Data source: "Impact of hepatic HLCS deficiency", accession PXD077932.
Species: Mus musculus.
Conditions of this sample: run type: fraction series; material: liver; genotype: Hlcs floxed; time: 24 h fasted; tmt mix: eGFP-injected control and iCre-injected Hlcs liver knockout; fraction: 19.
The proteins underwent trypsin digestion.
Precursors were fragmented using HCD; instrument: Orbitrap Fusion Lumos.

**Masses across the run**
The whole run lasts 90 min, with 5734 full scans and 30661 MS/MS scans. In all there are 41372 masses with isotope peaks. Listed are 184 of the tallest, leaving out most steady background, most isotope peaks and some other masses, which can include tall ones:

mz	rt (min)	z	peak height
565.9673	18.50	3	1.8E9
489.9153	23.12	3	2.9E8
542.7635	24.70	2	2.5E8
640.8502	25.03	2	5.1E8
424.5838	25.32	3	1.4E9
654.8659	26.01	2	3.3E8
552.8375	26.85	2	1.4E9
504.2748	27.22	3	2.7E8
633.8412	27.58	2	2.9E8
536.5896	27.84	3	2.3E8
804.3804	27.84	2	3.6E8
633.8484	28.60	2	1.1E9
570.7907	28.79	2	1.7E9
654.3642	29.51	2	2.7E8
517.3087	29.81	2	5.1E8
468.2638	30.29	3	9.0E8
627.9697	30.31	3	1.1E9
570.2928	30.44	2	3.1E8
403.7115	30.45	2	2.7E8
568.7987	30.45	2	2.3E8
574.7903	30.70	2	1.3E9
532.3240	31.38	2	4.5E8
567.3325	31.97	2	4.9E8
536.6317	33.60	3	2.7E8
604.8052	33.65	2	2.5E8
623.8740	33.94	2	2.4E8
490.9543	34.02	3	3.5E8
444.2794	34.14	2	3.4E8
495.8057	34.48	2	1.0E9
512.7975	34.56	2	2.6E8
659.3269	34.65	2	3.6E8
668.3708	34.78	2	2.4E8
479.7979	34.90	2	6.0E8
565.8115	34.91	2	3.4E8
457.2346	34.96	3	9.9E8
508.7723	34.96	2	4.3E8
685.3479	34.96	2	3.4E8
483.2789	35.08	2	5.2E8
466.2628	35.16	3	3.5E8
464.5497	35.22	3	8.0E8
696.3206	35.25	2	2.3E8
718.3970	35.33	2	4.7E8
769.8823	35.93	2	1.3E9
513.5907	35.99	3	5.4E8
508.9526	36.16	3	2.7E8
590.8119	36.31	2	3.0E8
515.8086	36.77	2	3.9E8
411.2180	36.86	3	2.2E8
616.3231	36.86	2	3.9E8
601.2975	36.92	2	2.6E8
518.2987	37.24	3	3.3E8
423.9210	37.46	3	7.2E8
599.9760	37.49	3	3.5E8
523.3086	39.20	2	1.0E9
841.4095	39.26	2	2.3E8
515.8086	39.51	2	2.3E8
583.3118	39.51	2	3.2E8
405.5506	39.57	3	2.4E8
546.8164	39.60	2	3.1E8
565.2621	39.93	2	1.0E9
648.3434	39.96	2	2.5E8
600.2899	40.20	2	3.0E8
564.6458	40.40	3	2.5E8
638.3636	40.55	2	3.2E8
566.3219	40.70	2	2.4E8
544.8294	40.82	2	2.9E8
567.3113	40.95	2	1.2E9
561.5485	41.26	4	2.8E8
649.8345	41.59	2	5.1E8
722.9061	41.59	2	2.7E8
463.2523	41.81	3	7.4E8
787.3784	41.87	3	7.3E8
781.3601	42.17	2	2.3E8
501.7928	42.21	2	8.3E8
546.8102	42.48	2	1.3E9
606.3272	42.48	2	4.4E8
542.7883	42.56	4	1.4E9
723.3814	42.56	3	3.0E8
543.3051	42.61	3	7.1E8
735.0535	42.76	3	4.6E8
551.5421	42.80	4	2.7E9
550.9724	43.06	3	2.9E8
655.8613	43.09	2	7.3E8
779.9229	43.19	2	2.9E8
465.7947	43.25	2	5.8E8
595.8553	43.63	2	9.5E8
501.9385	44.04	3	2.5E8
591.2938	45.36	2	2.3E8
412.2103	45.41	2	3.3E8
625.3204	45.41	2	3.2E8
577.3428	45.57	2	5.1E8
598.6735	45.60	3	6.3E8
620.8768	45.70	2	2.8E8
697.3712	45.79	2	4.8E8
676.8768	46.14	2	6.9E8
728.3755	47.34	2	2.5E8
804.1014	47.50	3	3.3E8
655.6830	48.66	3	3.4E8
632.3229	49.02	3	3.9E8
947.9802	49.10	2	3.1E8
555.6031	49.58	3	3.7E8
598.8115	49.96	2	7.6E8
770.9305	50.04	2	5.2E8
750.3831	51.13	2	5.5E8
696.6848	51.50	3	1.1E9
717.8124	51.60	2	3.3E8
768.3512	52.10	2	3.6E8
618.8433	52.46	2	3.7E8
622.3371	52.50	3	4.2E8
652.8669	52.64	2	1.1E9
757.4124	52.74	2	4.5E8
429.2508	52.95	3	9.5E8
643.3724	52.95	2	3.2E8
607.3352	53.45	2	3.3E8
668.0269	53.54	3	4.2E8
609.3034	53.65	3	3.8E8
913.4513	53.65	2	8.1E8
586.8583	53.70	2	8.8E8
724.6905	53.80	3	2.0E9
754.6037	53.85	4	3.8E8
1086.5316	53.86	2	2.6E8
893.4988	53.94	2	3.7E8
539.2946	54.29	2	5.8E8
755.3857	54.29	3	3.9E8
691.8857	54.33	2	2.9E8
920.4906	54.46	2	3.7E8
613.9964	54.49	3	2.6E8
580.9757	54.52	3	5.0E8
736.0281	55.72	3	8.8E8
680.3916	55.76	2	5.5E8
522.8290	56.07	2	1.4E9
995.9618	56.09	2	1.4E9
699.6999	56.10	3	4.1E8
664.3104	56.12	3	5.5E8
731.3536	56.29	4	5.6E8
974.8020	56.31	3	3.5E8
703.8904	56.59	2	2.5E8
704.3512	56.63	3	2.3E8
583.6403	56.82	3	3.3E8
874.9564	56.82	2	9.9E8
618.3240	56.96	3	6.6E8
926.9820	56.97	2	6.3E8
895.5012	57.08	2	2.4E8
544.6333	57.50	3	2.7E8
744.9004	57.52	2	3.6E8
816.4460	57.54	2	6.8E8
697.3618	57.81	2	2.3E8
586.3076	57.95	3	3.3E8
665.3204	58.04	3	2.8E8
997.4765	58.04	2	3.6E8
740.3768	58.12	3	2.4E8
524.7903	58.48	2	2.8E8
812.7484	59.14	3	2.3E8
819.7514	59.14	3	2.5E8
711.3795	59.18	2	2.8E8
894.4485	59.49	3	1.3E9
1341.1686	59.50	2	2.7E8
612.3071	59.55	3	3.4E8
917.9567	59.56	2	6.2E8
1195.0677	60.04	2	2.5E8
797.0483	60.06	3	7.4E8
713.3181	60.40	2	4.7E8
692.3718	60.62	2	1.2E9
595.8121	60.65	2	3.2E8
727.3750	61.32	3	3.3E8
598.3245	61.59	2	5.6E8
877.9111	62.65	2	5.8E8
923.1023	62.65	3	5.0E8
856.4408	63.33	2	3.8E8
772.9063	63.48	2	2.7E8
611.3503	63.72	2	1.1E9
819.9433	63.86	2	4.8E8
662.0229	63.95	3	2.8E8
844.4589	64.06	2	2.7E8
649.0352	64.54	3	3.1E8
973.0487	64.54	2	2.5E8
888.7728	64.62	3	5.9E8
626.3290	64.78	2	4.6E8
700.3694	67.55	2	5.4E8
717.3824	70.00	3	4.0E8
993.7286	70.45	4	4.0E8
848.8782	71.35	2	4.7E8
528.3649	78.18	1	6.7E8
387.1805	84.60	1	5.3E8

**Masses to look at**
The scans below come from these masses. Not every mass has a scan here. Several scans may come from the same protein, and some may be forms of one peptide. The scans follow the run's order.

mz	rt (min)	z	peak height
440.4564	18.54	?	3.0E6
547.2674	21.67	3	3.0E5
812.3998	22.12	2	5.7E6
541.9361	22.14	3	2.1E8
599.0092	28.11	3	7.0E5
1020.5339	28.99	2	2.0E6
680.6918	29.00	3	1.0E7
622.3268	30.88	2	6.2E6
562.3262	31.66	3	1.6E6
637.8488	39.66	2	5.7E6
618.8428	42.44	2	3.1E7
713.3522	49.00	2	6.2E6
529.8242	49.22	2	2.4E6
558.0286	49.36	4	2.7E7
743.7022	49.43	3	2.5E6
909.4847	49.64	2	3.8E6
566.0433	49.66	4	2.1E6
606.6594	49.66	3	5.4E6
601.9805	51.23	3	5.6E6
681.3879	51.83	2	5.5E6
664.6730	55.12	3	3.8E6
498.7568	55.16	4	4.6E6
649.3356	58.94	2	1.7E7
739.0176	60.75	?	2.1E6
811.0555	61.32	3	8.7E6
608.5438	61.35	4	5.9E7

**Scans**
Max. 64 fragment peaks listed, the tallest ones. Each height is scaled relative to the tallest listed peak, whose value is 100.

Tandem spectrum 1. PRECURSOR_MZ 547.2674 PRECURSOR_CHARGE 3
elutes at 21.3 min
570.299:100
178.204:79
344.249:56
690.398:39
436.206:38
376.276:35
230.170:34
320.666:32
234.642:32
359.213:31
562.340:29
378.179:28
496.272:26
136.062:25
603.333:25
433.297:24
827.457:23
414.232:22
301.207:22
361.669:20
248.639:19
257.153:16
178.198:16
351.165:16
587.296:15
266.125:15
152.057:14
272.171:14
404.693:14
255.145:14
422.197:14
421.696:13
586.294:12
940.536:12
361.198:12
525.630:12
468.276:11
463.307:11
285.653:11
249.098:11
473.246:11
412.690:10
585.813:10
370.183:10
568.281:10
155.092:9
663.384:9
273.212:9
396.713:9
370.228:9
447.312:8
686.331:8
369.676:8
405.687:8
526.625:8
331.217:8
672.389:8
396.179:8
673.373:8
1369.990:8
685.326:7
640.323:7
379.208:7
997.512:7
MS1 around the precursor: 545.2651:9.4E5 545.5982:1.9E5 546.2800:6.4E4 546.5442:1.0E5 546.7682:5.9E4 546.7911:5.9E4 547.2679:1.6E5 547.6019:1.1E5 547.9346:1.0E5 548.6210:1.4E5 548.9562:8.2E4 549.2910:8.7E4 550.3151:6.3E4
Leading candidate: none found

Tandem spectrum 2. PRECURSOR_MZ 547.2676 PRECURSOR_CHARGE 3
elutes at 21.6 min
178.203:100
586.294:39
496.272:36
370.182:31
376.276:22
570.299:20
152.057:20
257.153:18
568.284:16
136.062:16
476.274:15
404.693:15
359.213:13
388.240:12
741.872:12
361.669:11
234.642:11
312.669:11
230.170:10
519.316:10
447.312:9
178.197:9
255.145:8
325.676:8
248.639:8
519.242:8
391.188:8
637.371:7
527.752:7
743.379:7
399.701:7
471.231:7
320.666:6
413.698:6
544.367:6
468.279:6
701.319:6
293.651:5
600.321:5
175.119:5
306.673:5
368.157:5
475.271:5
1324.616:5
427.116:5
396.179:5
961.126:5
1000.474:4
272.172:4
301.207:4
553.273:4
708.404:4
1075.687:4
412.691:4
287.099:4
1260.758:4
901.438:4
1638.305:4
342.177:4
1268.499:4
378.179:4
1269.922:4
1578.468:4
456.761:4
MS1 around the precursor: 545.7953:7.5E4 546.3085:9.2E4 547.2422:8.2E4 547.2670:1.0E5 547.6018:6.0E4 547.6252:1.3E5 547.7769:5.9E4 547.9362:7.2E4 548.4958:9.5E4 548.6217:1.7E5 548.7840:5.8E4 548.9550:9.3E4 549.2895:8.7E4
Leading candidate: (tmt)-EHQDSLDP(ox)NSPR, 0.70
Source protein: Cytochrome P450 2F2 (Cyp2f2, P33267), if the peptide is right
Assignments:
y1+ 175.119
intact tag 230.170
b2++ 248.639
y2-NH3+ 255.145
y2+ 272.172
y5++ 293.651
b3++ 312.669
y3-NH3+ 342.177
b1+ 359.213
b4-NH3++ 361.669
b4++ 370.182
b5-H2O++ 404.693
b5++ 413.698
a2+ 468.279
b2+ 496.272
b7-NH3++ 519.242
b7++ 527.752
y5-H2O+ 568.284
y5+ 586.294
y6+ 701.319
y8+ 901.438

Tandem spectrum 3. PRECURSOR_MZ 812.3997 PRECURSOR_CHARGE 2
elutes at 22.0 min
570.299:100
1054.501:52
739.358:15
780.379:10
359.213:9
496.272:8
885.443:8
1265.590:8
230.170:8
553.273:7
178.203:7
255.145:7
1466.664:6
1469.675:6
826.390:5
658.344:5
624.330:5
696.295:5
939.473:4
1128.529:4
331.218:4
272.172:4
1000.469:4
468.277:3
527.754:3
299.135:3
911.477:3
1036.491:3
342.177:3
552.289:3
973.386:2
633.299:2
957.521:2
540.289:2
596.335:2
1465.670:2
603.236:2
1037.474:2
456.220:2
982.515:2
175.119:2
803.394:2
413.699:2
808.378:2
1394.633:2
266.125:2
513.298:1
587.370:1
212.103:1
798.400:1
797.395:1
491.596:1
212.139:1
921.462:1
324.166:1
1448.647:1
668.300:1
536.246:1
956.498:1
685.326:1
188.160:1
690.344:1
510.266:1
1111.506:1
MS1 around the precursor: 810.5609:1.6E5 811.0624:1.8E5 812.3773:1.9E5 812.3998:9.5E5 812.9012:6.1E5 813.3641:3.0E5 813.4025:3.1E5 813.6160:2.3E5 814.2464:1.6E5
Leading candidate: (tmt)-EHQDSLDPNSPR, 0.99
Source protein: Cytochrome P450 2F2 (Cyp2f2, P33267)
Assignments:
y1+ 175.119
internal PN 212.103
intact tag 230.170
y2-NH3+ 255.145
internal HQ 266.125
y2+ 272.172
internal PNS 299.135
a1+ 331.218
y3-NH3+ 342.177
b1+ 359.213
y4-NH3+ 456.220
a2+ 468.277
b2+ 496.272
b7++ 527.754
y5-H2O+ 552.289
y5-NH3+ 553.273
y5+ 570.299
a3+ 596.335
b3+ 624.330
b9++ 633.299
y6-NH3+ 668.300
y6+ 685.326
b4+ 739.358
p-H2O++ 803.394
b5-H2O+ 808.378
b5+ 826.390
y8+ 885.443
a6+ 911.477
b6-H2O+ 921.462
b6+ 939.473
y9+ 1000.469
b7-H2O+ 1036.491
b7-NH3+ 1037.474
b7+ 1054.501
y10-NH3+ 1111.506
y10+ 1128.529
b9+ 1265.590

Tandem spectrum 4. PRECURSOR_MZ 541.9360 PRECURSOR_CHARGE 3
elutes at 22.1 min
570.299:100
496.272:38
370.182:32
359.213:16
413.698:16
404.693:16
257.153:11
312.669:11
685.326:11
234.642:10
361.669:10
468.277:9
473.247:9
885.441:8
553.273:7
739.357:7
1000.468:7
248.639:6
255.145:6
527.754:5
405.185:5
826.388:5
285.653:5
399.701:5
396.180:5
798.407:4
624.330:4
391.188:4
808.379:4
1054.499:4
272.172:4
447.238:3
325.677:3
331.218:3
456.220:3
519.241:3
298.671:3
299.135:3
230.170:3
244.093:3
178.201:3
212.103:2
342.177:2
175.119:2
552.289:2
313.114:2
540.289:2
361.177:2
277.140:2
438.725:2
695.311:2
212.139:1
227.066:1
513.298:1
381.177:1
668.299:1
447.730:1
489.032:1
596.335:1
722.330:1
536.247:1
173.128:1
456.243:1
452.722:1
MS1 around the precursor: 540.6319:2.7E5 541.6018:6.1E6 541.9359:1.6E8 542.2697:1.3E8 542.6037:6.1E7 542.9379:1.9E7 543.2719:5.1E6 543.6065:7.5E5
Same neutral mass as scan 3, in a different charge state and at about the same time. The peaks in common include that scan's b7+, b7++, y1+, y2+, y5+, y6+, y8+ and y9+.
Leading candidate: (tmt)-EHQDSLDPNSPR, 0.99
Source protein: Cytochrome P450 2F2 (Cyp2f2, P33267)
Assignments:
y1+ 175.119
internal PN 212.103
intact tag 230.170
internal QD 244.093
b2++ 248.639
y2-NH3+ 255.145
y2+ 272.172
y5-NH3++ 277.140
y5++ 285.653
internal PNS 299.135
b3++ 312.669
a1+ 331.218
y3-NH3+ 342.177
b1+ 359.213
b4-H2O++ 361.177
b4-NH3++ 361.669
b4++ 370.182
b5-H2O++ 404.693
b5-NH3++ 405.185
b5++ 413.698
y4-NH3+ 456.220
a2+ 468.277
y4+ 473.247
b2+ 496.272
b7-NH3++ 519.241
b7++ 527.754
y5-H2O+ 552.289
y5-NH3+ 553.273
y5+ 570.299
a3+ 596.335
b3+ 624.330
y6-NH3+ 668.299
y6+ 685.326
b4-NH3+ 722.330
b4+ 739.357
y7+ 798.407
b5-H2O+ 808.379
b5+ 826.388
y8+ 885.441
y9+ 1000.468
b7+ 1054.499

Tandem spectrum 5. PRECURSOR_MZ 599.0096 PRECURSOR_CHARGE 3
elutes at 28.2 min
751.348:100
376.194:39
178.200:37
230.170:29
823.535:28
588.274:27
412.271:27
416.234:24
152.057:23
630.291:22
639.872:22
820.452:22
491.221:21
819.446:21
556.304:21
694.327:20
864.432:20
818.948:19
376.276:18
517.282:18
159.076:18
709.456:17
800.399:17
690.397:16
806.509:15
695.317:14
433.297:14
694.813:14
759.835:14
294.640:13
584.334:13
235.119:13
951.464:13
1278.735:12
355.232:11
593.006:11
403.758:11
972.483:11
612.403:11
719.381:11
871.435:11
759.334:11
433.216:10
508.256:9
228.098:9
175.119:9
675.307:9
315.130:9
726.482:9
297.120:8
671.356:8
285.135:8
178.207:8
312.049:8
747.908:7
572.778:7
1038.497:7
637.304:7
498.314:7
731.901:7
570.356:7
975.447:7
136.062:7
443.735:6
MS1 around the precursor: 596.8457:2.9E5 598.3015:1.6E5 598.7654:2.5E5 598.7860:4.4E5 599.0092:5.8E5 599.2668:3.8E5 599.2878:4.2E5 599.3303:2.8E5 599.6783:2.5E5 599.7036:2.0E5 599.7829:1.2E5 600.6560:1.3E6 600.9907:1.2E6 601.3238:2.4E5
Leading candidate: (tmt)-ADTPGEATPPPRK(tmt), 0.99
Source protein: LRP chaperone MESD (Mesd, Q9ERE7)
Assignments:
intact tag 230.170
y4-NH3++ 355.232
y1+ 376.276
y5-NH3++ 403.758
y5++ 412.271
b2+ 416.234
y7++ 498.314
b3+ 517.282
p-H2O+++ 593.006
y3-NH3+ 612.403
y10++ 639.872
b5+ 671.356
y11++ 690.397
y4-NH3+ 709.456
y4+ 726.482
y12++ 747.908
b6+ 800.399
y5-NH3+ 806.509
y5+ 823.535
b7+ 871.435
b8+ 972.483
y10+ 1278.735

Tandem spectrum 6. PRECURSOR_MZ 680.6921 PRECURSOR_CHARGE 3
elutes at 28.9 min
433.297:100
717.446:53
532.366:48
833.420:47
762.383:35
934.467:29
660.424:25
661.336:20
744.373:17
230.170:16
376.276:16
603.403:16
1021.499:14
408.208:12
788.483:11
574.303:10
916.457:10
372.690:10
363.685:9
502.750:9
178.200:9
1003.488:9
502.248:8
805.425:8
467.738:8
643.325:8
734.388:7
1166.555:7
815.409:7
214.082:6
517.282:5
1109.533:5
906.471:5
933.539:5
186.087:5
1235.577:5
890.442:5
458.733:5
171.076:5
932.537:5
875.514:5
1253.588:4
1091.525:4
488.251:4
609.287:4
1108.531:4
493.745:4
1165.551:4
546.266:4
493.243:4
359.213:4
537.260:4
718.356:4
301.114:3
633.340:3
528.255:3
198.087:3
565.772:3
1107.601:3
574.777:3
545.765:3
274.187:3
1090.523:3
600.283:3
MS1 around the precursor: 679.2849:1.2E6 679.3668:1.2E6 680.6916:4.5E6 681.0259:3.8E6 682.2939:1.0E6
Leading candidate: (tmt)-EGTGSTATSSGSAGGAVGK(tmt), 0.99
Source protein: Eukaryotic translation initiation factor 3 subunit H (Eif3h, Q91WK2)
Assignments:
internal AGG 186.087
intact tag 230.170
b1+ 359.213
y1+ 376.276
y2+ 433.297
b3+ 517.282
y3+ 532.366
b4+ 574.303
y4+ 603.403
a5+ 633.340
b5-H2O+ 643.325
y5+ 660.424
b5+ 661.336
y6+ 717.446
a6+ 734.388
b6-H2O+ 744.373
b6+ 762.383
y7+ 788.483
a7+ 805.425
b7-H2O+ 815.409
b7+ 833.420
y8+ 875.514
a8+ 906.471
b8-H2O+ 916.457
y9+ 932.537
y9+ isotope 933.539
b8+ 934.467
b9-H2O+ 1003.488
b9+ 1021.499
b10-H2O+ 1090.523
b10+ 1108.531
b10+ isotope 1109.533
b11+ 1165.551

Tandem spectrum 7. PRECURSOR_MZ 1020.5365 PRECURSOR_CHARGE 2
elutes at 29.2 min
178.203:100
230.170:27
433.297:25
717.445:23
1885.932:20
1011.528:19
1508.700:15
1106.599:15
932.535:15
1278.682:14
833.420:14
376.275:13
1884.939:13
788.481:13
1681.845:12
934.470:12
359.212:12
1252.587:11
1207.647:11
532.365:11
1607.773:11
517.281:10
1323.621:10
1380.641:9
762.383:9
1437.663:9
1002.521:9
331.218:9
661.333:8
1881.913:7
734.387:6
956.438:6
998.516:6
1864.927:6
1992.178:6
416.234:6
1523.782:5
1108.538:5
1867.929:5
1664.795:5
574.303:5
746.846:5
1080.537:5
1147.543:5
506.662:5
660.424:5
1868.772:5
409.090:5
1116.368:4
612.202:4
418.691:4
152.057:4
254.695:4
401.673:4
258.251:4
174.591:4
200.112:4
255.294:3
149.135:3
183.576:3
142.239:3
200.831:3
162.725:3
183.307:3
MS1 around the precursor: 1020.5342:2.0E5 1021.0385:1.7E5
Same neutral mass as scan 6, in a different charge state and at about the same time. Shared peaks include that scan's b10+, y1+, y2+, y3+, y5+, y6+, y7+ and y9+.
Leading candidate: (tmt)-EGTGSTATSSGSAGGAVGK(tmt), 0.99
Source protein: Eukaryotic translation initiation factor 3 subunit H (Eif3h, Q91WK2)
Assignments:
intact tag 230.170
a1+ 331.218
b1+ 359.212
y1+ 376.275
b2+ 416.234
y2+ 433.297
b3+ 517.281
y3+ 532.365
b4+ 574.303
y5+ 660.424
b5+ 661.333
y6+ 717.445
a6+ 734.387
b6+ 762.383
y7+ 788.481
b7+ 833.420
y9+ 932.535
b8+ 934.470
p-H2O++ 1011.528
a10+ 1080.537
y11+ 1106.599
b10+ 1108.538
b11-H2O+ 1147.543
y12+ 1207.647
b12+ 1252.587
y13+ 1278.682
b13+ 1323.621
b14+ 1380.641
b15+ 1437.663
b16+ 1508.700
y16+ 1523.782
b17+ 1607.773
b18+ 1664.795
y18+ 1681.845

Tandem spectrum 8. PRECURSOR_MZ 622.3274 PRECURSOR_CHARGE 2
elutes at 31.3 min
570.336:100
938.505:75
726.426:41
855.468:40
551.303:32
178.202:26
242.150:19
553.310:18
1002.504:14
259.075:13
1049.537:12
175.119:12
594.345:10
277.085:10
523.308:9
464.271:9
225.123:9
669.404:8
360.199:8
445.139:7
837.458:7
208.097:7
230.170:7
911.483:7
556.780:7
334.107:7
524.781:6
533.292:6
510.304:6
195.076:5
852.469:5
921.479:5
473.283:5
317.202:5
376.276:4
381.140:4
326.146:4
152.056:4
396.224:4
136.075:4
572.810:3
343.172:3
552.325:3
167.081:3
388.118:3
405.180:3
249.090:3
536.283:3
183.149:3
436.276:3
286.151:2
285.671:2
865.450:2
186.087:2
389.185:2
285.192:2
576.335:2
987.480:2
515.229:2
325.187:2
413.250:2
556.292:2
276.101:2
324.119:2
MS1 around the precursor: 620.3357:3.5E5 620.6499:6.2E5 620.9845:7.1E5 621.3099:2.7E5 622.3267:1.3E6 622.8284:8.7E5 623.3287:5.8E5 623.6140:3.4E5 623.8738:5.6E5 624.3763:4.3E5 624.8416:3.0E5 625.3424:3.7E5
Leading candidate: LQM(ox)EGVPLGQR, 0.99
Source protein: Tetratricopeptide repeat protein 38 (Ttc38, A3KMP2)
Assignments:
y1+ 175.119
internal GQ 186.087
b2-NH3+ 225.123
b2+ 242.150
internal M(ox)E-CO 249.090
internal M(ox)E-H2O 259.075
internal QM(ox) 276.101
internal M(ox)E 277.085
y5++ 285.671
y2-NH3+ 286.151
b3-CH4SO+ 325.187
internal M(ox)EG 334.107
y3-NH3+ 343.172
y3+ 360.199
b3+ 389.185
internal PLGQ 396.224
y4+ 473.283
y5-NH3+ 553.310
y10-H2O++ 556.780
y5+ 570.336
y6+ 669.404
y7+ 726.426
y8-H2O+ 837.458
y8+ 855.468
y9-CH4SO+ 938.505
y9+ 1002.504

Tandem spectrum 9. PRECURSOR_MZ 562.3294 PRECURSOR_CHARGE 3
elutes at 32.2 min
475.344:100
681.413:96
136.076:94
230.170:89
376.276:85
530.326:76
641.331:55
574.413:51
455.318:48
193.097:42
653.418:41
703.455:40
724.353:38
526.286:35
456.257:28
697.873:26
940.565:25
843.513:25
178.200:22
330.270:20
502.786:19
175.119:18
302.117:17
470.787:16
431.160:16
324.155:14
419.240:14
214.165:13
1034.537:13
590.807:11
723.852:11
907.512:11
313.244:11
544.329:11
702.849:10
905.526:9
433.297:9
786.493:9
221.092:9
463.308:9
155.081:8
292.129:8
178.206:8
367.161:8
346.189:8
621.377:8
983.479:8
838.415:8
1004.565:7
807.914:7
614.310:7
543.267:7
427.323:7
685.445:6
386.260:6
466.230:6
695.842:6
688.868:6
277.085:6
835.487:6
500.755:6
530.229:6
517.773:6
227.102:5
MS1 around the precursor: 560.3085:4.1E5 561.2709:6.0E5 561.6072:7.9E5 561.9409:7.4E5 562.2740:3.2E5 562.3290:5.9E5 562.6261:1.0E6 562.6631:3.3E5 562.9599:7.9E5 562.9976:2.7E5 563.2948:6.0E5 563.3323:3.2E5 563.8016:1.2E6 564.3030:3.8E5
Leading candidate: K(tmt)PPEPGM(ox)EVVK(tmt), 0.95
Source protein: Phosphoribosylformylglycinamidine synthase (Pfas, Q5SUR0)
Assignments:
intact tag 230.170
internal PGM(ox) 302.117
internal PPE 324.155
a1+ 330.270
y1+ 376.276
a2+ 427.323
internal EPGM(ox) 431.160
b2+ 455.318
y7-CH4SO++ 470.787
y2+ 475.344
y7++ 502.786
internal PGM(ox)EV 530.229
y3+ 574.413
a4+ 653.418
b4+ 681.413
y4-H2O+ 685.445
y4+ 703.455
y5-CH4SO+ 786.493
b6+ 835.487
y6-CH4SO+ 843.513
y6+ 907.512
y7-CH4SO+ 940.565
y7+ 1004.565

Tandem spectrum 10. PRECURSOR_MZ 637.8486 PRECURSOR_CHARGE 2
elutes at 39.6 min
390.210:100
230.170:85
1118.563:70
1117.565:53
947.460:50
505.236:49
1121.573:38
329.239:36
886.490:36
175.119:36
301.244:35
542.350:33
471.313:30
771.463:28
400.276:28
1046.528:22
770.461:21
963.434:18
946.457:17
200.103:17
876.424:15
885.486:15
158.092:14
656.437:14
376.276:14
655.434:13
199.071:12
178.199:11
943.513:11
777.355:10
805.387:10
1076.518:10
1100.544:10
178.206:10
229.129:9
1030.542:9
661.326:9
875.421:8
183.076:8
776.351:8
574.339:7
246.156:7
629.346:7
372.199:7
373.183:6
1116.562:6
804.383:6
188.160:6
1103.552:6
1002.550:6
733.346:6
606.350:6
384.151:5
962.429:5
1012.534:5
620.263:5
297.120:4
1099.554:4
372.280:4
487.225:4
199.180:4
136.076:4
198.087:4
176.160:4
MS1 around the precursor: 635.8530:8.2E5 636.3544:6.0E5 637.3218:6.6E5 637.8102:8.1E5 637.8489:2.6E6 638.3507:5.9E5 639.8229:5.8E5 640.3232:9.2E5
Leading candidate: (tmt)-VAAALDDGSAR, 0.99
Source protein: Thymidine phosphorylase (Tymp, Q99N42)
Assignments:
y1-NH3+ 158.092
y1+ 175.119
y2-NH3+ 229.129
intact tag 230.170
y2+ 246.156
a1+ 301.244
b1+ 329.239
y4-H2O+ 372.199
a2+ 372.280
y4-NH3+ 373.183
y4+ 390.210
b2+ 400.276
b3+ 471.313
y5-H2O+ 487.225
y5+ 505.236
b4+ 542.350
y6+ 620.263
b5+ 655.434
y7+ 733.346
b6+ 770.461
y8+ 804.383
y9+ 875.421
b7+ 885.486
y10+ 946.457

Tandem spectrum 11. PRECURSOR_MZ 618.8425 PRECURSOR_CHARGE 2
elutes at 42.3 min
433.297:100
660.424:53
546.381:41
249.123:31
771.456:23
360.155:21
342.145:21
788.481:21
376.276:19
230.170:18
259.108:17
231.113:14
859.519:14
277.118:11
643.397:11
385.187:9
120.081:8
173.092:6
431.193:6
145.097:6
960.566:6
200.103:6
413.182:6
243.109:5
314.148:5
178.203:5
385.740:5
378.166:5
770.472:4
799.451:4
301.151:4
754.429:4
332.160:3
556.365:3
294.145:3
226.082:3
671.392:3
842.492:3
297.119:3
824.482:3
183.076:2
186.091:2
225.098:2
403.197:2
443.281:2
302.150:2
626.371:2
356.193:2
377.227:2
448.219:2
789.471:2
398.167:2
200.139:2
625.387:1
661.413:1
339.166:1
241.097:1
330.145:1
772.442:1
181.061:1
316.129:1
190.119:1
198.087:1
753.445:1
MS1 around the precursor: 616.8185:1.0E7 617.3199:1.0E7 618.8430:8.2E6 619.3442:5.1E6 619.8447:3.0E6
Leading candidate: EFTAQNLGK(tmt), 0.99
Source protein: Eukaryotic translation initiation factor 3 subunit H (Eif3h, Q91WK2)
Assignments:
imm. F 120.081
internal TA-CO 145.097
internal TA 173.092
internal AQ 200.103
intact tag 230.170
internal QN 243.109
a2+ 249.123
b2-H2O+ 259.108
b2+ 277.118
internal TAQ 301.151
internal AQN 314.148
internal QNL 356.193
b3-H2O+ 360.155
y1+ 376.276
b3+ 378.166
b4-H2O+ 431.193
y2+ 433.297
internal FTAQ 448.219
y3+ 546.381
y4-NH3+ 643.397
y4+ 660.424
y5-NH3+ 771.456
y5+ 788.481
y6-NH3+ 842.492
y6+ 859.519
y7+ 960.566

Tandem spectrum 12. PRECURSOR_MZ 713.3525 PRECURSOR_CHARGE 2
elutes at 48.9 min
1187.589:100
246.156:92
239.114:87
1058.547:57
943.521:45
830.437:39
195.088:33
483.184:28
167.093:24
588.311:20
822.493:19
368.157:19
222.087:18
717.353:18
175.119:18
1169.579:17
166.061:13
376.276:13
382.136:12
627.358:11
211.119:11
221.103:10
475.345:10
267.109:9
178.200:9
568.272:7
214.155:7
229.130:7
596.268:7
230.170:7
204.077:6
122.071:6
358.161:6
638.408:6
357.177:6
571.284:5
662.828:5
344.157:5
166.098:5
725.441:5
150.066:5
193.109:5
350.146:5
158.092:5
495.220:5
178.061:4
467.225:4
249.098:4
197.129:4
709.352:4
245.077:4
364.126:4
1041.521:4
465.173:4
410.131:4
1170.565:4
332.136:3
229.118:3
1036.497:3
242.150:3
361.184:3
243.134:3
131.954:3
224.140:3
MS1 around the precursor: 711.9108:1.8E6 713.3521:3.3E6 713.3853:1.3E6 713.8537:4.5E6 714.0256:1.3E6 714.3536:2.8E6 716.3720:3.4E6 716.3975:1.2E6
Leading candidate: THEDILENLDAR, 0.99
Source protein: 3-mercaptopyruvate sulfurtransferase (Mpst, Q99J99)
Assignments:
y1-NH3+ 158.092
y1+ 175.119
a2+ 211.119
b2-H2O+ 221.103
internal DI 229.118
y2-NH3+ 229.130
b2+ 239.114
internal LE 243.134
internal ED 245.077
y2+ 246.156
internal HE-H2O 249.098
internal HE 267.109
y3-NH3+ 344.157
b3-H2O+ 350.146
internal LEN 357.177
internal EDI 358.161
y3+ 361.184
internal HED-H2O 364.126
b3+ 368.157
internal HED 382.136
b4-H2O+ 465.173
b4+ 483.184
internal HEDI 495.220
a5+ 568.272
y5-NH3+ 571.284
y5+ 588.311
b5+ 596.268
y11++ 662.828
b6+ 709.352
y6+ 717.353
y7+ 830.437
y8+ 943.521
y9-NH3+ 1041.521
y9+ 1058.547
y10-H2O+ 1169.579
y10-NH3+ 1170.565
y10+ 1187.589

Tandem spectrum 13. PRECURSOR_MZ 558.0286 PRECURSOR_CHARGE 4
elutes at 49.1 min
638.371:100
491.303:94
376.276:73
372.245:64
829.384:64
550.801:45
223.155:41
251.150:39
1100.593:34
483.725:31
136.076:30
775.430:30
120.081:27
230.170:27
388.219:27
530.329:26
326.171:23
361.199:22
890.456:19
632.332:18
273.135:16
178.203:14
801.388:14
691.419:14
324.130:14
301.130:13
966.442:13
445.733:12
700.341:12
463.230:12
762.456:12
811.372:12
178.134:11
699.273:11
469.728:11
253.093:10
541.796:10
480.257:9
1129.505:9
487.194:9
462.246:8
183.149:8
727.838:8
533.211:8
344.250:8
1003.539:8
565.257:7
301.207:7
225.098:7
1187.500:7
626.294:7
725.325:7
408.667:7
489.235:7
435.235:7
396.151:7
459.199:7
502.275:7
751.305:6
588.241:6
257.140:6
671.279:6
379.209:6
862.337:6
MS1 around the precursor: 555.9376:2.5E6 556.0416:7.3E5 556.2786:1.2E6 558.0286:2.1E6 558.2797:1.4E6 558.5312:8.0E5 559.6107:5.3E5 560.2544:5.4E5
Leading candidate: HLQTYGEHYPLDHFDK(tmt), 0.99
Source protein: a variant or close relative of 2-oxoisovalerate dehydrogenase subunit alpha, mitochondrial (Bckdha, P50136)
Assignments:
imm. F 120.081
imm. Y 136.076
a2+ 223.155
internal DH-CO 225.098
intact tag 230.170
b2+ 251.150
internal DH 253.093
internal HY-CO 273.135
internal HY 301.130
internal GEH 324.130
internal PLD 326.171
b3-H2O+ 361.199
y1+ 376.276
b3+ 379.209
y4++ 388.219
y5++ 445.733
b4-H2O+ 462.246
b4-NH3+ 463.230
b4+ 480.257
b8++ 483.725
internal YGEH 487.194
internal YPLD 489.235
y2+ 491.303
y6++ 502.275
y7-H2O++ 541.796
y7++ 550.801
b9++ 565.257
b5-NH3+ 626.294
y8++ 632.332
y3+ 638.371
b6+ 700.341
internal PLDHFD 725.325
b12++ 727.838
y4+ 775.430
a7+ 801.388
b7-H2O+ 811.372
b7+ 829.384
y5+ 890.456
b8+ 966.442
y6+ 1003.539
y7+ 1100.593
b9+ 1129.505

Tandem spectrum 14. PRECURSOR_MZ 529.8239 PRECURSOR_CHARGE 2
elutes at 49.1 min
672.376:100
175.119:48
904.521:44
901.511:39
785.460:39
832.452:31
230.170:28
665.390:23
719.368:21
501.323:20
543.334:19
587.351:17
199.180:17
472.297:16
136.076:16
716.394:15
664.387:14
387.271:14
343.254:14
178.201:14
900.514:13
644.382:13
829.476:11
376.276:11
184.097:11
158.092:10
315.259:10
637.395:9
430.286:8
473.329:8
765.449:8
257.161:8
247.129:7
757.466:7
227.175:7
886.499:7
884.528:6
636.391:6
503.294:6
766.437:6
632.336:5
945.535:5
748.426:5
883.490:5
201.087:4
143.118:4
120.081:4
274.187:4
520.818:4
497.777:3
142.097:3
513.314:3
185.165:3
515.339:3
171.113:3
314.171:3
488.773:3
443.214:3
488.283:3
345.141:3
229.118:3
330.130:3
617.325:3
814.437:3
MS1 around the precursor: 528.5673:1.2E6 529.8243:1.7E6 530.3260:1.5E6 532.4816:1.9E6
Leading candidate: (tmt)-LEAEIVR, 0.99
Source protein: Sphingosine-1-phosphate lyase 1 (Sgpl1, Q8R0X7)
Assignments:
y1-NH3+ 158.092
y1+ 175.119
internal EA 201.087
intact tag 230.170
y2-NH3+ 257.161
y2+ 274.187
internal AEI 314.171
a1+ 315.259
internal EAE 330.130
b1+ 343.254
y3+ 387.271
internal EAEI 443.214
b2+ 472.297
a3+ 515.339
p-H2O++ 520.818
b3+ 543.334
y5+ 587.351
a4+ 644.382
b4+ 672.376
y6+ 716.394
a5+ 757.466
b5+ 785.460
b6+ 884.528

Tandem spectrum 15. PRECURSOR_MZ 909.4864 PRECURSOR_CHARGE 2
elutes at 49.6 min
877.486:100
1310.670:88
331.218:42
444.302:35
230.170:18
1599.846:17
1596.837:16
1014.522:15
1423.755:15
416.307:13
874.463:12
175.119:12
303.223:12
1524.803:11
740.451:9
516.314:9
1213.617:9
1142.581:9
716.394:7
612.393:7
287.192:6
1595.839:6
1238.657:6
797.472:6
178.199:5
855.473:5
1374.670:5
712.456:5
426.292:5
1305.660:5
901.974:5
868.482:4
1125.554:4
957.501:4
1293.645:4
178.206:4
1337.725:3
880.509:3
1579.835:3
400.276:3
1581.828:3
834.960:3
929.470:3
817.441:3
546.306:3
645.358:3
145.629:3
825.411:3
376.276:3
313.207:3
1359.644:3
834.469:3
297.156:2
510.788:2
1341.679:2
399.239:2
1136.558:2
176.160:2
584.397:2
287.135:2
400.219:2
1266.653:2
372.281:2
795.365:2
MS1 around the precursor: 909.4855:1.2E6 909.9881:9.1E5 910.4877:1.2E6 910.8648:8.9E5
Leading candidate: (tmt)-TLPAQGM(ox)GTAEVLER, 0.99
Source protein: Sphingosine-1-phosphate lyase 1 (Sgpl1, Q8R0X7)
Assignments:
y1+ 175.119
intact tag 230.170
y2-NH3+ 287.135
internal PAQ 297.156
a1+ 303.223
b1+ 331.218
y3-H2O+ 399.239
y3-NH3+ 400.219
a2+ 416.307
b2-H2O+ 426.292
b2+ 444.302
y4+ 516.314
a4+ 584.397
b4+ 612.393
y5+ 645.358
a5+ 712.456
y6+ 716.394
b5+ 740.451
b6+ 797.472
y7+ 817.441
y8+ 874.463
p-CH4SO++ 877.486
b7-CH4SO+ 880.509
y9-CH4SO+ 957.501
y10-CH4SO+ 1014.522
y11-CH4SO+ 1142.581
y12-CH4SO+ 1213.617
b11-CH4SO+ 1238.657
y13-CH4SO+ 1310.670
b12-CH4SO+ 1337.725
y13+ 1374.670
y14-CH4SO+ 1423.755

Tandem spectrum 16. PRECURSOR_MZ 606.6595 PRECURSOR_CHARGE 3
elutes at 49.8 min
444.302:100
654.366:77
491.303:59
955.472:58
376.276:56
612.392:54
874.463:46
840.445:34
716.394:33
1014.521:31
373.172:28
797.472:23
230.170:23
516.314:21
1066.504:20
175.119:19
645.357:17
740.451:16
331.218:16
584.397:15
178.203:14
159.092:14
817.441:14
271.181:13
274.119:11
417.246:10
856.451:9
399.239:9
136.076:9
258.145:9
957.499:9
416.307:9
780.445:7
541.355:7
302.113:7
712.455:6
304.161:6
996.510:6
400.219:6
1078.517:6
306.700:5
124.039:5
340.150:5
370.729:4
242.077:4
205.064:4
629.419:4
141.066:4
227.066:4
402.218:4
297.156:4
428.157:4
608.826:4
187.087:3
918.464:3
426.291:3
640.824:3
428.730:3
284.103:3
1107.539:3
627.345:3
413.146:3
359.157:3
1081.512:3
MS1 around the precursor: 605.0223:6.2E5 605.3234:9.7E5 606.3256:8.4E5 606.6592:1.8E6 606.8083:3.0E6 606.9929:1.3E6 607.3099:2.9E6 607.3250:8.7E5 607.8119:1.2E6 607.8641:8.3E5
The same neutral mass as scan 15, at another charge and at about the same time. Shared peaks include scan 15's b5+, b6+, y1+, y4+, y5+, y6+, y7+ and y8+.
Leading candidate: (tmt)-TLPAQGM(ox)GTAEVLER, 0.99
Source protein: Sphingosine-1-phosphate lyase 1 (Sgpl1, Q8R0X7)
Assignments:
y1+ 175.119
internal GM(ox) 205.064
intact tag 230.170
internal PAQ 297.156
y2+ 304.161
b1+ 331.218
internal GTAE 359.157
y3-H2O+ 399.239
y3-NH3+ 400.219
a2+ 416.307
y3+ 417.246
b2-H2O+ 426.291
y8-H2O++ 428.730
b2+ 444.302
y4+ 516.314
b3+ 541.355
a4+ 584.397
b4+ 612.392
y5-H2O+ 627.345
y5+ 645.357
a5+ 712.455
y6+ 716.394
b5+ 740.451
b6-NH3+ 780.445
b6+ 797.472
y7+ 817.441
y8-H2O+ 856.451
y8+ 874.463
y9-CH4SO+ 957.499
y10-CH4SO+ 1014.521
y10+ 1078.517

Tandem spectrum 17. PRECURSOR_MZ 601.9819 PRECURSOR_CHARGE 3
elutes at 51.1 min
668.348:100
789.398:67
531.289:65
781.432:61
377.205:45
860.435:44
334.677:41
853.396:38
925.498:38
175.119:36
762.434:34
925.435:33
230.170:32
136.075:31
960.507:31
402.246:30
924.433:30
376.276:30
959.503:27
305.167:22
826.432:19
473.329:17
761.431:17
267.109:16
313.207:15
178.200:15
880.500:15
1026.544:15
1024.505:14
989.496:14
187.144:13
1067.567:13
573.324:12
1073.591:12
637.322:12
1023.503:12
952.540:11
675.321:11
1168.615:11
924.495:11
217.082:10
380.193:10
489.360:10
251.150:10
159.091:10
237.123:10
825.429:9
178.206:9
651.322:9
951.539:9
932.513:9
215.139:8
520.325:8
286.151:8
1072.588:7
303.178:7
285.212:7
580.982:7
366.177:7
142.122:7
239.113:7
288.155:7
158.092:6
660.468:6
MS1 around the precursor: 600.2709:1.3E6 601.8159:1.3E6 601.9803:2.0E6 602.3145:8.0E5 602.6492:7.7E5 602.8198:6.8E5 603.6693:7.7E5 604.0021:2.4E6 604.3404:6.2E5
Leading candidate: (tmt)-M(ox)PYTDAVIHEVQR, 0.99
Source protein: Cytochrome P450 2F2 (Cyp2f2, P33267)
Assignments:
imm. Y 136.075
y1-NH3+ 158.092
y1+ 175.119
internal TD 217.082
intact tag 230.170
internal HE-CO 239.113
internal IH 251.150
internal HE 267.109
y2-NH3+ 286.151
y2+ 303.178
y5++ 334.677
internal HEV 366.177
b1+ 377.205
internal IHE 380.193
y3+ 402.246
y4+ 531.289
b3-CH4SO+ 573.324
b3+ 637.322
y5-NH3+ 651.322
y5+ 668.348
y6+ 781.432
b5-CH4SO+ 789.398
b5+ 853.396
b6-CH4SO+ 860.435
y7+ 880.500
b6+ 924.433
b6+ isotope 925.435
y8+ 951.539
b7-CH4SO+ 959.503
b7-CH4SO+ isotope 960.507
b7+ 1023.503
b7+ isotope 1024.505
b8-CH4SO+ 1072.588

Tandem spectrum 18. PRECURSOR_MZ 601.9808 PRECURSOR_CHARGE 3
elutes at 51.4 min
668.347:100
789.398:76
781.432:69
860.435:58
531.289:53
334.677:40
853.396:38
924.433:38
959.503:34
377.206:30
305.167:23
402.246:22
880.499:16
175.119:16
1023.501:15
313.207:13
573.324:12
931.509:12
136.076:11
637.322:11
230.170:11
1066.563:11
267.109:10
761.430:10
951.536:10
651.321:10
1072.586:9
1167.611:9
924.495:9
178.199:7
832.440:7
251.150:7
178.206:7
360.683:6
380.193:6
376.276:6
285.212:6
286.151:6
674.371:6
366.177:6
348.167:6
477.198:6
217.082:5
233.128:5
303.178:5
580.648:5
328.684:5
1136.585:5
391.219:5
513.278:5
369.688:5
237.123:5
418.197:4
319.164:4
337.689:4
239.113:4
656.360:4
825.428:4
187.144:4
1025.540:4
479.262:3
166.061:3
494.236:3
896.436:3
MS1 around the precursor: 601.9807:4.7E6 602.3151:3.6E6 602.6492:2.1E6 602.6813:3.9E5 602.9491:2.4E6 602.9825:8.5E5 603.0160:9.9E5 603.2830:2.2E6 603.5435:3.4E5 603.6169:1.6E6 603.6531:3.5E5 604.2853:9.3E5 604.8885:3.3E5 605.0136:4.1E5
The same precursor as scan 17 and at about the same time. The peaks in common include scan 17's y2+, y3+, y4+, y5+, y5++, y6+, y7+ and y8+.
Leading candidate: (tmt)-M(ox)PYTDAVIHEVQR, 0.99
Source protein: Cytochrome P450 2F2 (Cyp2f2, P33267)
Assignments:
imm. Y 136.076
y1+ 175.119
internal TD 217.082
intact tag 230.170
internal HE-CO 239.113
internal IH 251.150
internal HE 267.109
y2-NH3+ 286.151
y2+ 303.178
y5++ 334.677
internal HEV-H2O 348.167
internal HEV 366.177
b1+ 377.206
internal IHE 380.193
y6++ 391.219
y3+ 402.246
internal PYTD 477.198
internal VIHE 479.262
internal HEVQ 494.236
y4-H2O+ 513.278
y4+ 531.289
b3-CH4SO+ 573.324
p-CH4SO+++ 580.648
b3+ 637.322
y5-NH3+ 651.321
y5+ 668.347
b4-CH4SO+ 674.371
y6+ 781.432
b5-CH4SO+ 789.398
b5+ 853.396
b6-CH4SO+ 860.435
y7+ 880.499
a6+ 896.436
b6+ 924.433
y8+ 951.536
b7-CH4SO+ 959.503
b7+ 1023.501
y9+ 1066.563
b8-CH4SO+ 1072.586
b8+ 1136.585
y10+ 1167.611

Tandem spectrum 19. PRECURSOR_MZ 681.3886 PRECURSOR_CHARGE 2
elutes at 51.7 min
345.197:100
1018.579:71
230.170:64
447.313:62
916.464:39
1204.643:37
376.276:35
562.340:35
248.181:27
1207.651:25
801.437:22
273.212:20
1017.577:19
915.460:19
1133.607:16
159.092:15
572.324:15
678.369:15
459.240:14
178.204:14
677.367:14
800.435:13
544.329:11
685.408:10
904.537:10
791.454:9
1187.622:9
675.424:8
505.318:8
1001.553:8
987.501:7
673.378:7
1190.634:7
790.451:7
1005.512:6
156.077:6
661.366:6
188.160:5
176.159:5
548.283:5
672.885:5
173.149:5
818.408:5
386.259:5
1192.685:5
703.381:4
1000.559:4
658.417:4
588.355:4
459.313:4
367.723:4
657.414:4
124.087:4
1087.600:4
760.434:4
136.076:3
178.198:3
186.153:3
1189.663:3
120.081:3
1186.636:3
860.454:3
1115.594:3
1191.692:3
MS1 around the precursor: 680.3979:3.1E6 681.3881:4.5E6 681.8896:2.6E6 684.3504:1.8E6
Leading candidate: (tmt)-N(deam)NLIDDAK(tmt), 0.99
Source protein: Peroxisomal coenzyme A diphosphatase NUDT7 (Nudt7, Q99P30)
Assignments:
intact tag 230.170
b1+ 345.197
y1+ 376.276
y2+ 447.313
b2+ 459.240
a3+ 544.329
y3+ 562.340
b3+ 572.324
a4+ 657.414
y4+ 677.367
b4+ 685.408
y5+ 790.451
b5+ 800.435
b6+ 915.460
y7-NH3+ 1000.559
y7+ 1017.577

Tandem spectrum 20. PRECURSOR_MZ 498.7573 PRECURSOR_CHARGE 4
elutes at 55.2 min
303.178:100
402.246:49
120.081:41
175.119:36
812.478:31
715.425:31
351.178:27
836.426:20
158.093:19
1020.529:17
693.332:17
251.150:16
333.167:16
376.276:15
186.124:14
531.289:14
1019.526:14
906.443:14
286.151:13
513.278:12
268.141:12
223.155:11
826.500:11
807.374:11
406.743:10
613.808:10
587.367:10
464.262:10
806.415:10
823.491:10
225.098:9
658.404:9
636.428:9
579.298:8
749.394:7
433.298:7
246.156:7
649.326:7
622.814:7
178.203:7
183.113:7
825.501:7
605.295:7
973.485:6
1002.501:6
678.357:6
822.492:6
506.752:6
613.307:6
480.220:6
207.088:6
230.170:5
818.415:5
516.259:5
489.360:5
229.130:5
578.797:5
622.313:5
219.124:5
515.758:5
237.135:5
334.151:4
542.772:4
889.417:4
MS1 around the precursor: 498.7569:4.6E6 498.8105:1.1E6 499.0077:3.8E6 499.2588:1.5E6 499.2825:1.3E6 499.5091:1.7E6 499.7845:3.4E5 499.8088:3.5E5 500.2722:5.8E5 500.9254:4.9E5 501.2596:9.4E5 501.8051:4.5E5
Leading candidate: NVHINDNVLHSAFEVGAR, 0.99
Source protein: GDP-L-fucose synthase (Gfus, P23591)
Assignments:
imm. F 120.081
y1-NH3+ 158.093
y1+ 175.119
a2+ 186.124
internal HS-H2O 207.088
internal HI-CO 223.155
internal HS 225.098
y2-NH3+ 229.130
internal VH 237.135
y2+ 246.156
internal HI 251.150
y3-NH3+ 286.151
y3+ 303.178
b3-H2O+ 333.167
b3-NH3+ 334.151
b3+ 351.178
y4+ 402.246
b4+ 464.262
internal HIND 480.220
y5-H2O+ 513.278
y5+ 531.289
b10++ 578.797
b11-H2O++ 613.307
b11++ 622.313
b11++ isotope 622.814
y6+ 678.357
b6+ 693.332
y7+ 749.394
b7+ 807.374
y8-H2O+ 818.415
y8+ 836.426
b8-NH3+ 889.417
b8+ 906.443
y9+ 973.485
b9-NH3+ 1002.501
b9+ 1019.526
b9+ isotope 1020.529

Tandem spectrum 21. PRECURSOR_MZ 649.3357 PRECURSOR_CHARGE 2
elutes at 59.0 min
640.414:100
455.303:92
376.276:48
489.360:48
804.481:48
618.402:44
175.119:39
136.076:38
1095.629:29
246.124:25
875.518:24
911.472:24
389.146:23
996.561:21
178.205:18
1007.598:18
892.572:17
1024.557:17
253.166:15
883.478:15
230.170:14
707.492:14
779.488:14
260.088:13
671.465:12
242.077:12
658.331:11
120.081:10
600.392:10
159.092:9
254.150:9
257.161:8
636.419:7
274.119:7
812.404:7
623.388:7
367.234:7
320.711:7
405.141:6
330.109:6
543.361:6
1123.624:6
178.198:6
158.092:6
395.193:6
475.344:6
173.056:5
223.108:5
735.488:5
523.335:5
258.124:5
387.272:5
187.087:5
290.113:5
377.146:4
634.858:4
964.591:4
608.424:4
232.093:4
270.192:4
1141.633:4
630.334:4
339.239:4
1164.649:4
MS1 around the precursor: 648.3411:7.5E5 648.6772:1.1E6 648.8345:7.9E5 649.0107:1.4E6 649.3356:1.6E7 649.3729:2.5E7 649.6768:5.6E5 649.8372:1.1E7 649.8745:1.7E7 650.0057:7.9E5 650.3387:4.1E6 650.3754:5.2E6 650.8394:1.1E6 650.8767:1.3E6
Leading candidate: DGSYAWEIK(tmt), 0.99
Source protein: LRP chaperone MESD (Mesd, Q9ERE7)
Assignments:
imm. Y 136.076
imm. W 159.092
b2+ 173.056
intact tag 230.170
a3+ 232.093
b3-H2O+ 242.077
b3+ 260.088
y1+ 376.276
b4-H2O+ 405.141
y2+ 489.360
y3-H2O+ 600.392
y3+ 618.402
y4+ 804.481
y5+ 875.518

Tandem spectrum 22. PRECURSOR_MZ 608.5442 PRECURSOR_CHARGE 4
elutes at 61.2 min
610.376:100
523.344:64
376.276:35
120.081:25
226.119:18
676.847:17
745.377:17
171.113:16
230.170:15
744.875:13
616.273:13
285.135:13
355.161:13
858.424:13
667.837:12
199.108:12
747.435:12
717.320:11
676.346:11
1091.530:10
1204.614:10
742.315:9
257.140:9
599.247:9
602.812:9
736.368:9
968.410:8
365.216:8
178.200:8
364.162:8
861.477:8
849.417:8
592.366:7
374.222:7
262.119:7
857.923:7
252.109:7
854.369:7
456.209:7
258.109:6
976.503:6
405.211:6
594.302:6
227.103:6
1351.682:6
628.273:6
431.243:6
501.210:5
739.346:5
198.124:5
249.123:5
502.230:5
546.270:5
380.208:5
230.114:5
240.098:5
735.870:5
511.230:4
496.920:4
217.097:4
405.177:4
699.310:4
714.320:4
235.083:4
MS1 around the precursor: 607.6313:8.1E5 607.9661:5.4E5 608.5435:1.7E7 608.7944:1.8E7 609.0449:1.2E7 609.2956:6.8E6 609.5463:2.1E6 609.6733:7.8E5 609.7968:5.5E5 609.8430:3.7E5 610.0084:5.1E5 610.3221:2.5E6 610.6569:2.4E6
Leading candidate: TPQEFNPEHFLDDNHSFK(tmt), 0.99
Source protein: Cytochrome P450 2F2 (Cyp2f2, P33267)
Assignments:
imm. F 120.081
a2+ 171.113
internal PQ-CO 198.124
b2+ 199.108
internal PQ 226.119
internal PE 227.103
internal QE-CO 230.114
intact tag 230.170
internal QE-H2O 240.098
internal NH 252.109
internal HF-CO 257.140
internal QE 258.109
internal FN 262.119
internal HF 285.135
internal PQE 355.161
internal PEH 364.162
y4-H2O++ 365.216
y4++ 374.222
y1+ 376.276
internal QEF 405.177
y5++ 431.243
b4+ 456.209
y10+++ 496.920
internal PQEF 502.230
internal PEHF 511.230
y2+ 523.344
y7++ 546.270
y3-H2O+ 592.366
y8-NH3++ 594.302
y8++ 602.812
y3+ 610.376
internal PQEFN 616.273
y9-NH3++ 667.837
y9++ 676.346
y9++ isotope 676.847
b6-H2O+ 699.310
b6+ 717.320
y10-H2O++ 735.870
y10-NH3++ 736.368
internal PEHFLD 739.346
y10++ 744.875
y10++ isotope 745.377
y4+ 747.435
y12-NH3++ 849.417
y12++ 857.923
y12++ isotope 858.424
y5+ 861.477
y6+ 976.503
y7+ 1091.530
y8+ 1204.614
y9+ 1351.682

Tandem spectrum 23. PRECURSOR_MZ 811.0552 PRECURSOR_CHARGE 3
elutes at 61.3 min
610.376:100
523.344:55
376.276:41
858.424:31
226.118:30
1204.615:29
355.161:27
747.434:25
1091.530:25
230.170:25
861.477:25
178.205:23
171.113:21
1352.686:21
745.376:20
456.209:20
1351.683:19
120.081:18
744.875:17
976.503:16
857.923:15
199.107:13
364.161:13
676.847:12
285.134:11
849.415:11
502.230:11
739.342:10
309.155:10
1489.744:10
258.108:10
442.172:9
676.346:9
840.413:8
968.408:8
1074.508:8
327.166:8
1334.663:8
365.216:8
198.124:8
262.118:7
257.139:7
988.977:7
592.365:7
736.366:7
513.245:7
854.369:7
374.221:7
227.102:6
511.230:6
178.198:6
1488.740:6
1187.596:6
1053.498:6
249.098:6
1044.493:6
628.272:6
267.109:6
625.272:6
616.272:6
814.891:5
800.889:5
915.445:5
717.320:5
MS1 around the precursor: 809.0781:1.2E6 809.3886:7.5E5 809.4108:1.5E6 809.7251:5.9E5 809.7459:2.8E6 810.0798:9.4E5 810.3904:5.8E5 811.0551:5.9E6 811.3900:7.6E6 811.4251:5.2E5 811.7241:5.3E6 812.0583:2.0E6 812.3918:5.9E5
Same neutral mass as scan 22, in a different charge state and at about the same time. Recurring here: that scan's y5+, y6+, y7+, y8+, y9+, y9++, y10++ and y12++.
Leading candidate: TPQEFNPEHFLDDNHSFK(tmt), 0.99
Source protein: Cytochrome P450 2F2 (Cyp2f2, P33267)
Assignments:
imm. F 120.081
a2+ 171.113
internal PQ-CO 198.124
b2+ 199.107
internal PQ 226.118
internal PE 227.102
intact tag 230.170
internal EH-H2O 249.098
internal HF-CO 257.139
internal QE 258.108
internal FN 262.118
internal EH 267.109
internal HF 285.134
b3-H2O+ 309.155
b3+ 327.166
internal PQE 355.161
internal PEH 364.161
y4-H2O++ 365.216
y4++ 374.221
y1+ 376.276
b4+ 456.209
internal PQEF 502.230
internal PEHF 511.230
internal HFLD 513.245
y2+ 523.344
y3-H2O+ 592.365
y3+ 610.376
internal PQEFN 616.272
y9++ 676.346
y9++ isotope 676.847
b6+ 717.320
y10-NH3++ 736.366
internal PEHFLD 739.342
y10++ 744.875
y10++ isotope 745.376
y4+ 747.434
y11-NH3++ 800.889
y12-NH3++ 849.415
y12++ 857.923
y5+ 861.477
y6+ 976.503
y15-NH3++ 1044.493
y7-NH3+ 1074.508
y7+ 1091.530
y8-NH3+ 1187.596
y8+ 1204.615
y9-NH3+ 1334.663
y9+ 1351.683
y9+ isotope 1352.686
y10+ 1488.740
y10+ isotope 1489.744

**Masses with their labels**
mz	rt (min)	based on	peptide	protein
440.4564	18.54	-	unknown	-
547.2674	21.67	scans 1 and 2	(tmt)-EHQDSLDP(ox)NSPR (uncertain)	Cyp2f2, if the peptide is right
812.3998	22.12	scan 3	(tmt)-EHQDSLDPNSPR	Cyp2f2
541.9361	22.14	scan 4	(tmt)-EHQDSLDPNSPR	Cyp2f2
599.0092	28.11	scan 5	(tmt)-ADTPGEATPPPRK(tmt)	Mesd
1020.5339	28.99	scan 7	(tmt)-EGTGSTATSSGSAGGAVGK(tmt)	Eif3h
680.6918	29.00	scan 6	(tmt)-EGTGSTATSSGSAGGAVGK(tmt)	Eif3h
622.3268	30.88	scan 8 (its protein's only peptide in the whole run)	LQM(ox)EGVPLGQR	Ttc38 (rests on one peptide)
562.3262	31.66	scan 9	K(tmt)PPEPGM(ox)EVVK(tmt)	Pfas
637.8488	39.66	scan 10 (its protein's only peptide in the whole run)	(tmt)-VAAALDDGSAR	Tymp (rests on one peptide)
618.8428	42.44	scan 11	EFTAQNLGK(tmt)	Eif3h
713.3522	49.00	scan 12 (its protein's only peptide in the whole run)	THEDILENLDAR	Mpst (rests on one peptide)
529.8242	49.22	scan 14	(tmt)-LEAEIVR	Sgpl1
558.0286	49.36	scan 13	HLQTYGEHYPLDHFDK(tmt)	a variant or close relative of Bckdha
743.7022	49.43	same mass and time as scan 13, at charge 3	HLQTYGEHYPLDHFDK(tmt)	a variant or close relative of Bckdha
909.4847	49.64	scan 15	(tmt)-TLPAQGM(ox)GTAEVLER	Sgpl1
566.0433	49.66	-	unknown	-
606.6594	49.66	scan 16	(tmt)-TLPAQGM(ox)GTAEVLER	Sgpl1
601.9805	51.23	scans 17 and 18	(tmt)-M(ox)PYTDAVIHEVQR	Cyp2f2
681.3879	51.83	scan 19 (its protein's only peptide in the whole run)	(tmt)-N(deam)NLIDDAK(tmt)	Nudt7 (rests on one peptide)
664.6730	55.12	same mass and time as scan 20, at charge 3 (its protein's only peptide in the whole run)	NVHINDNVLHSAFEVGAR	Gfus (rests on one peptide)
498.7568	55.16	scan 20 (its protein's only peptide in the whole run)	NVHINDNVLHSAFEVGAR	Gfus (rests on one peptide)
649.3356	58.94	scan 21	DGSYAWEIK(tmt)	Mesd
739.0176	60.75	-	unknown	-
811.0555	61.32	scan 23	TPQEFNPEHFLDDNHSFK(tmt)	Cyp2f2
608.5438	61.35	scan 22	TPQEFNPEHFLDDNHSFK(tmt)	Cyp2f2

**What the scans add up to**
- Scans 3, 4, 17, 18, 22 and 23: 3 peptides of Cytochrome P450 2F2 (Cyp2f2, P33267). These scans cover residues 251-262, 346-358 and 404-421 of its 491 residues. Scan 2 may belong here too.
- Scans 5 and 21: 2 peptides of LRP chaperone MESD (Mesd, Q9ERE7). These scans cover residues 30-42 and 154-162 of its 224 residues.
- Scans 6, 7 and 11: 2 peptides of Eukaryotic translation initiation factor 3 subunit H (Eif3h, Q91WK2). These scans cover residues 6-24 and 332-340 of its 352 residues.
- Scans 14, 15 and 16: 2 peptides of Sphingosine-1-phosphate lyase 1 (Sgpl1, Q8R0X7). These scans cover residues 115-129 and 184-190 of its 568 residues.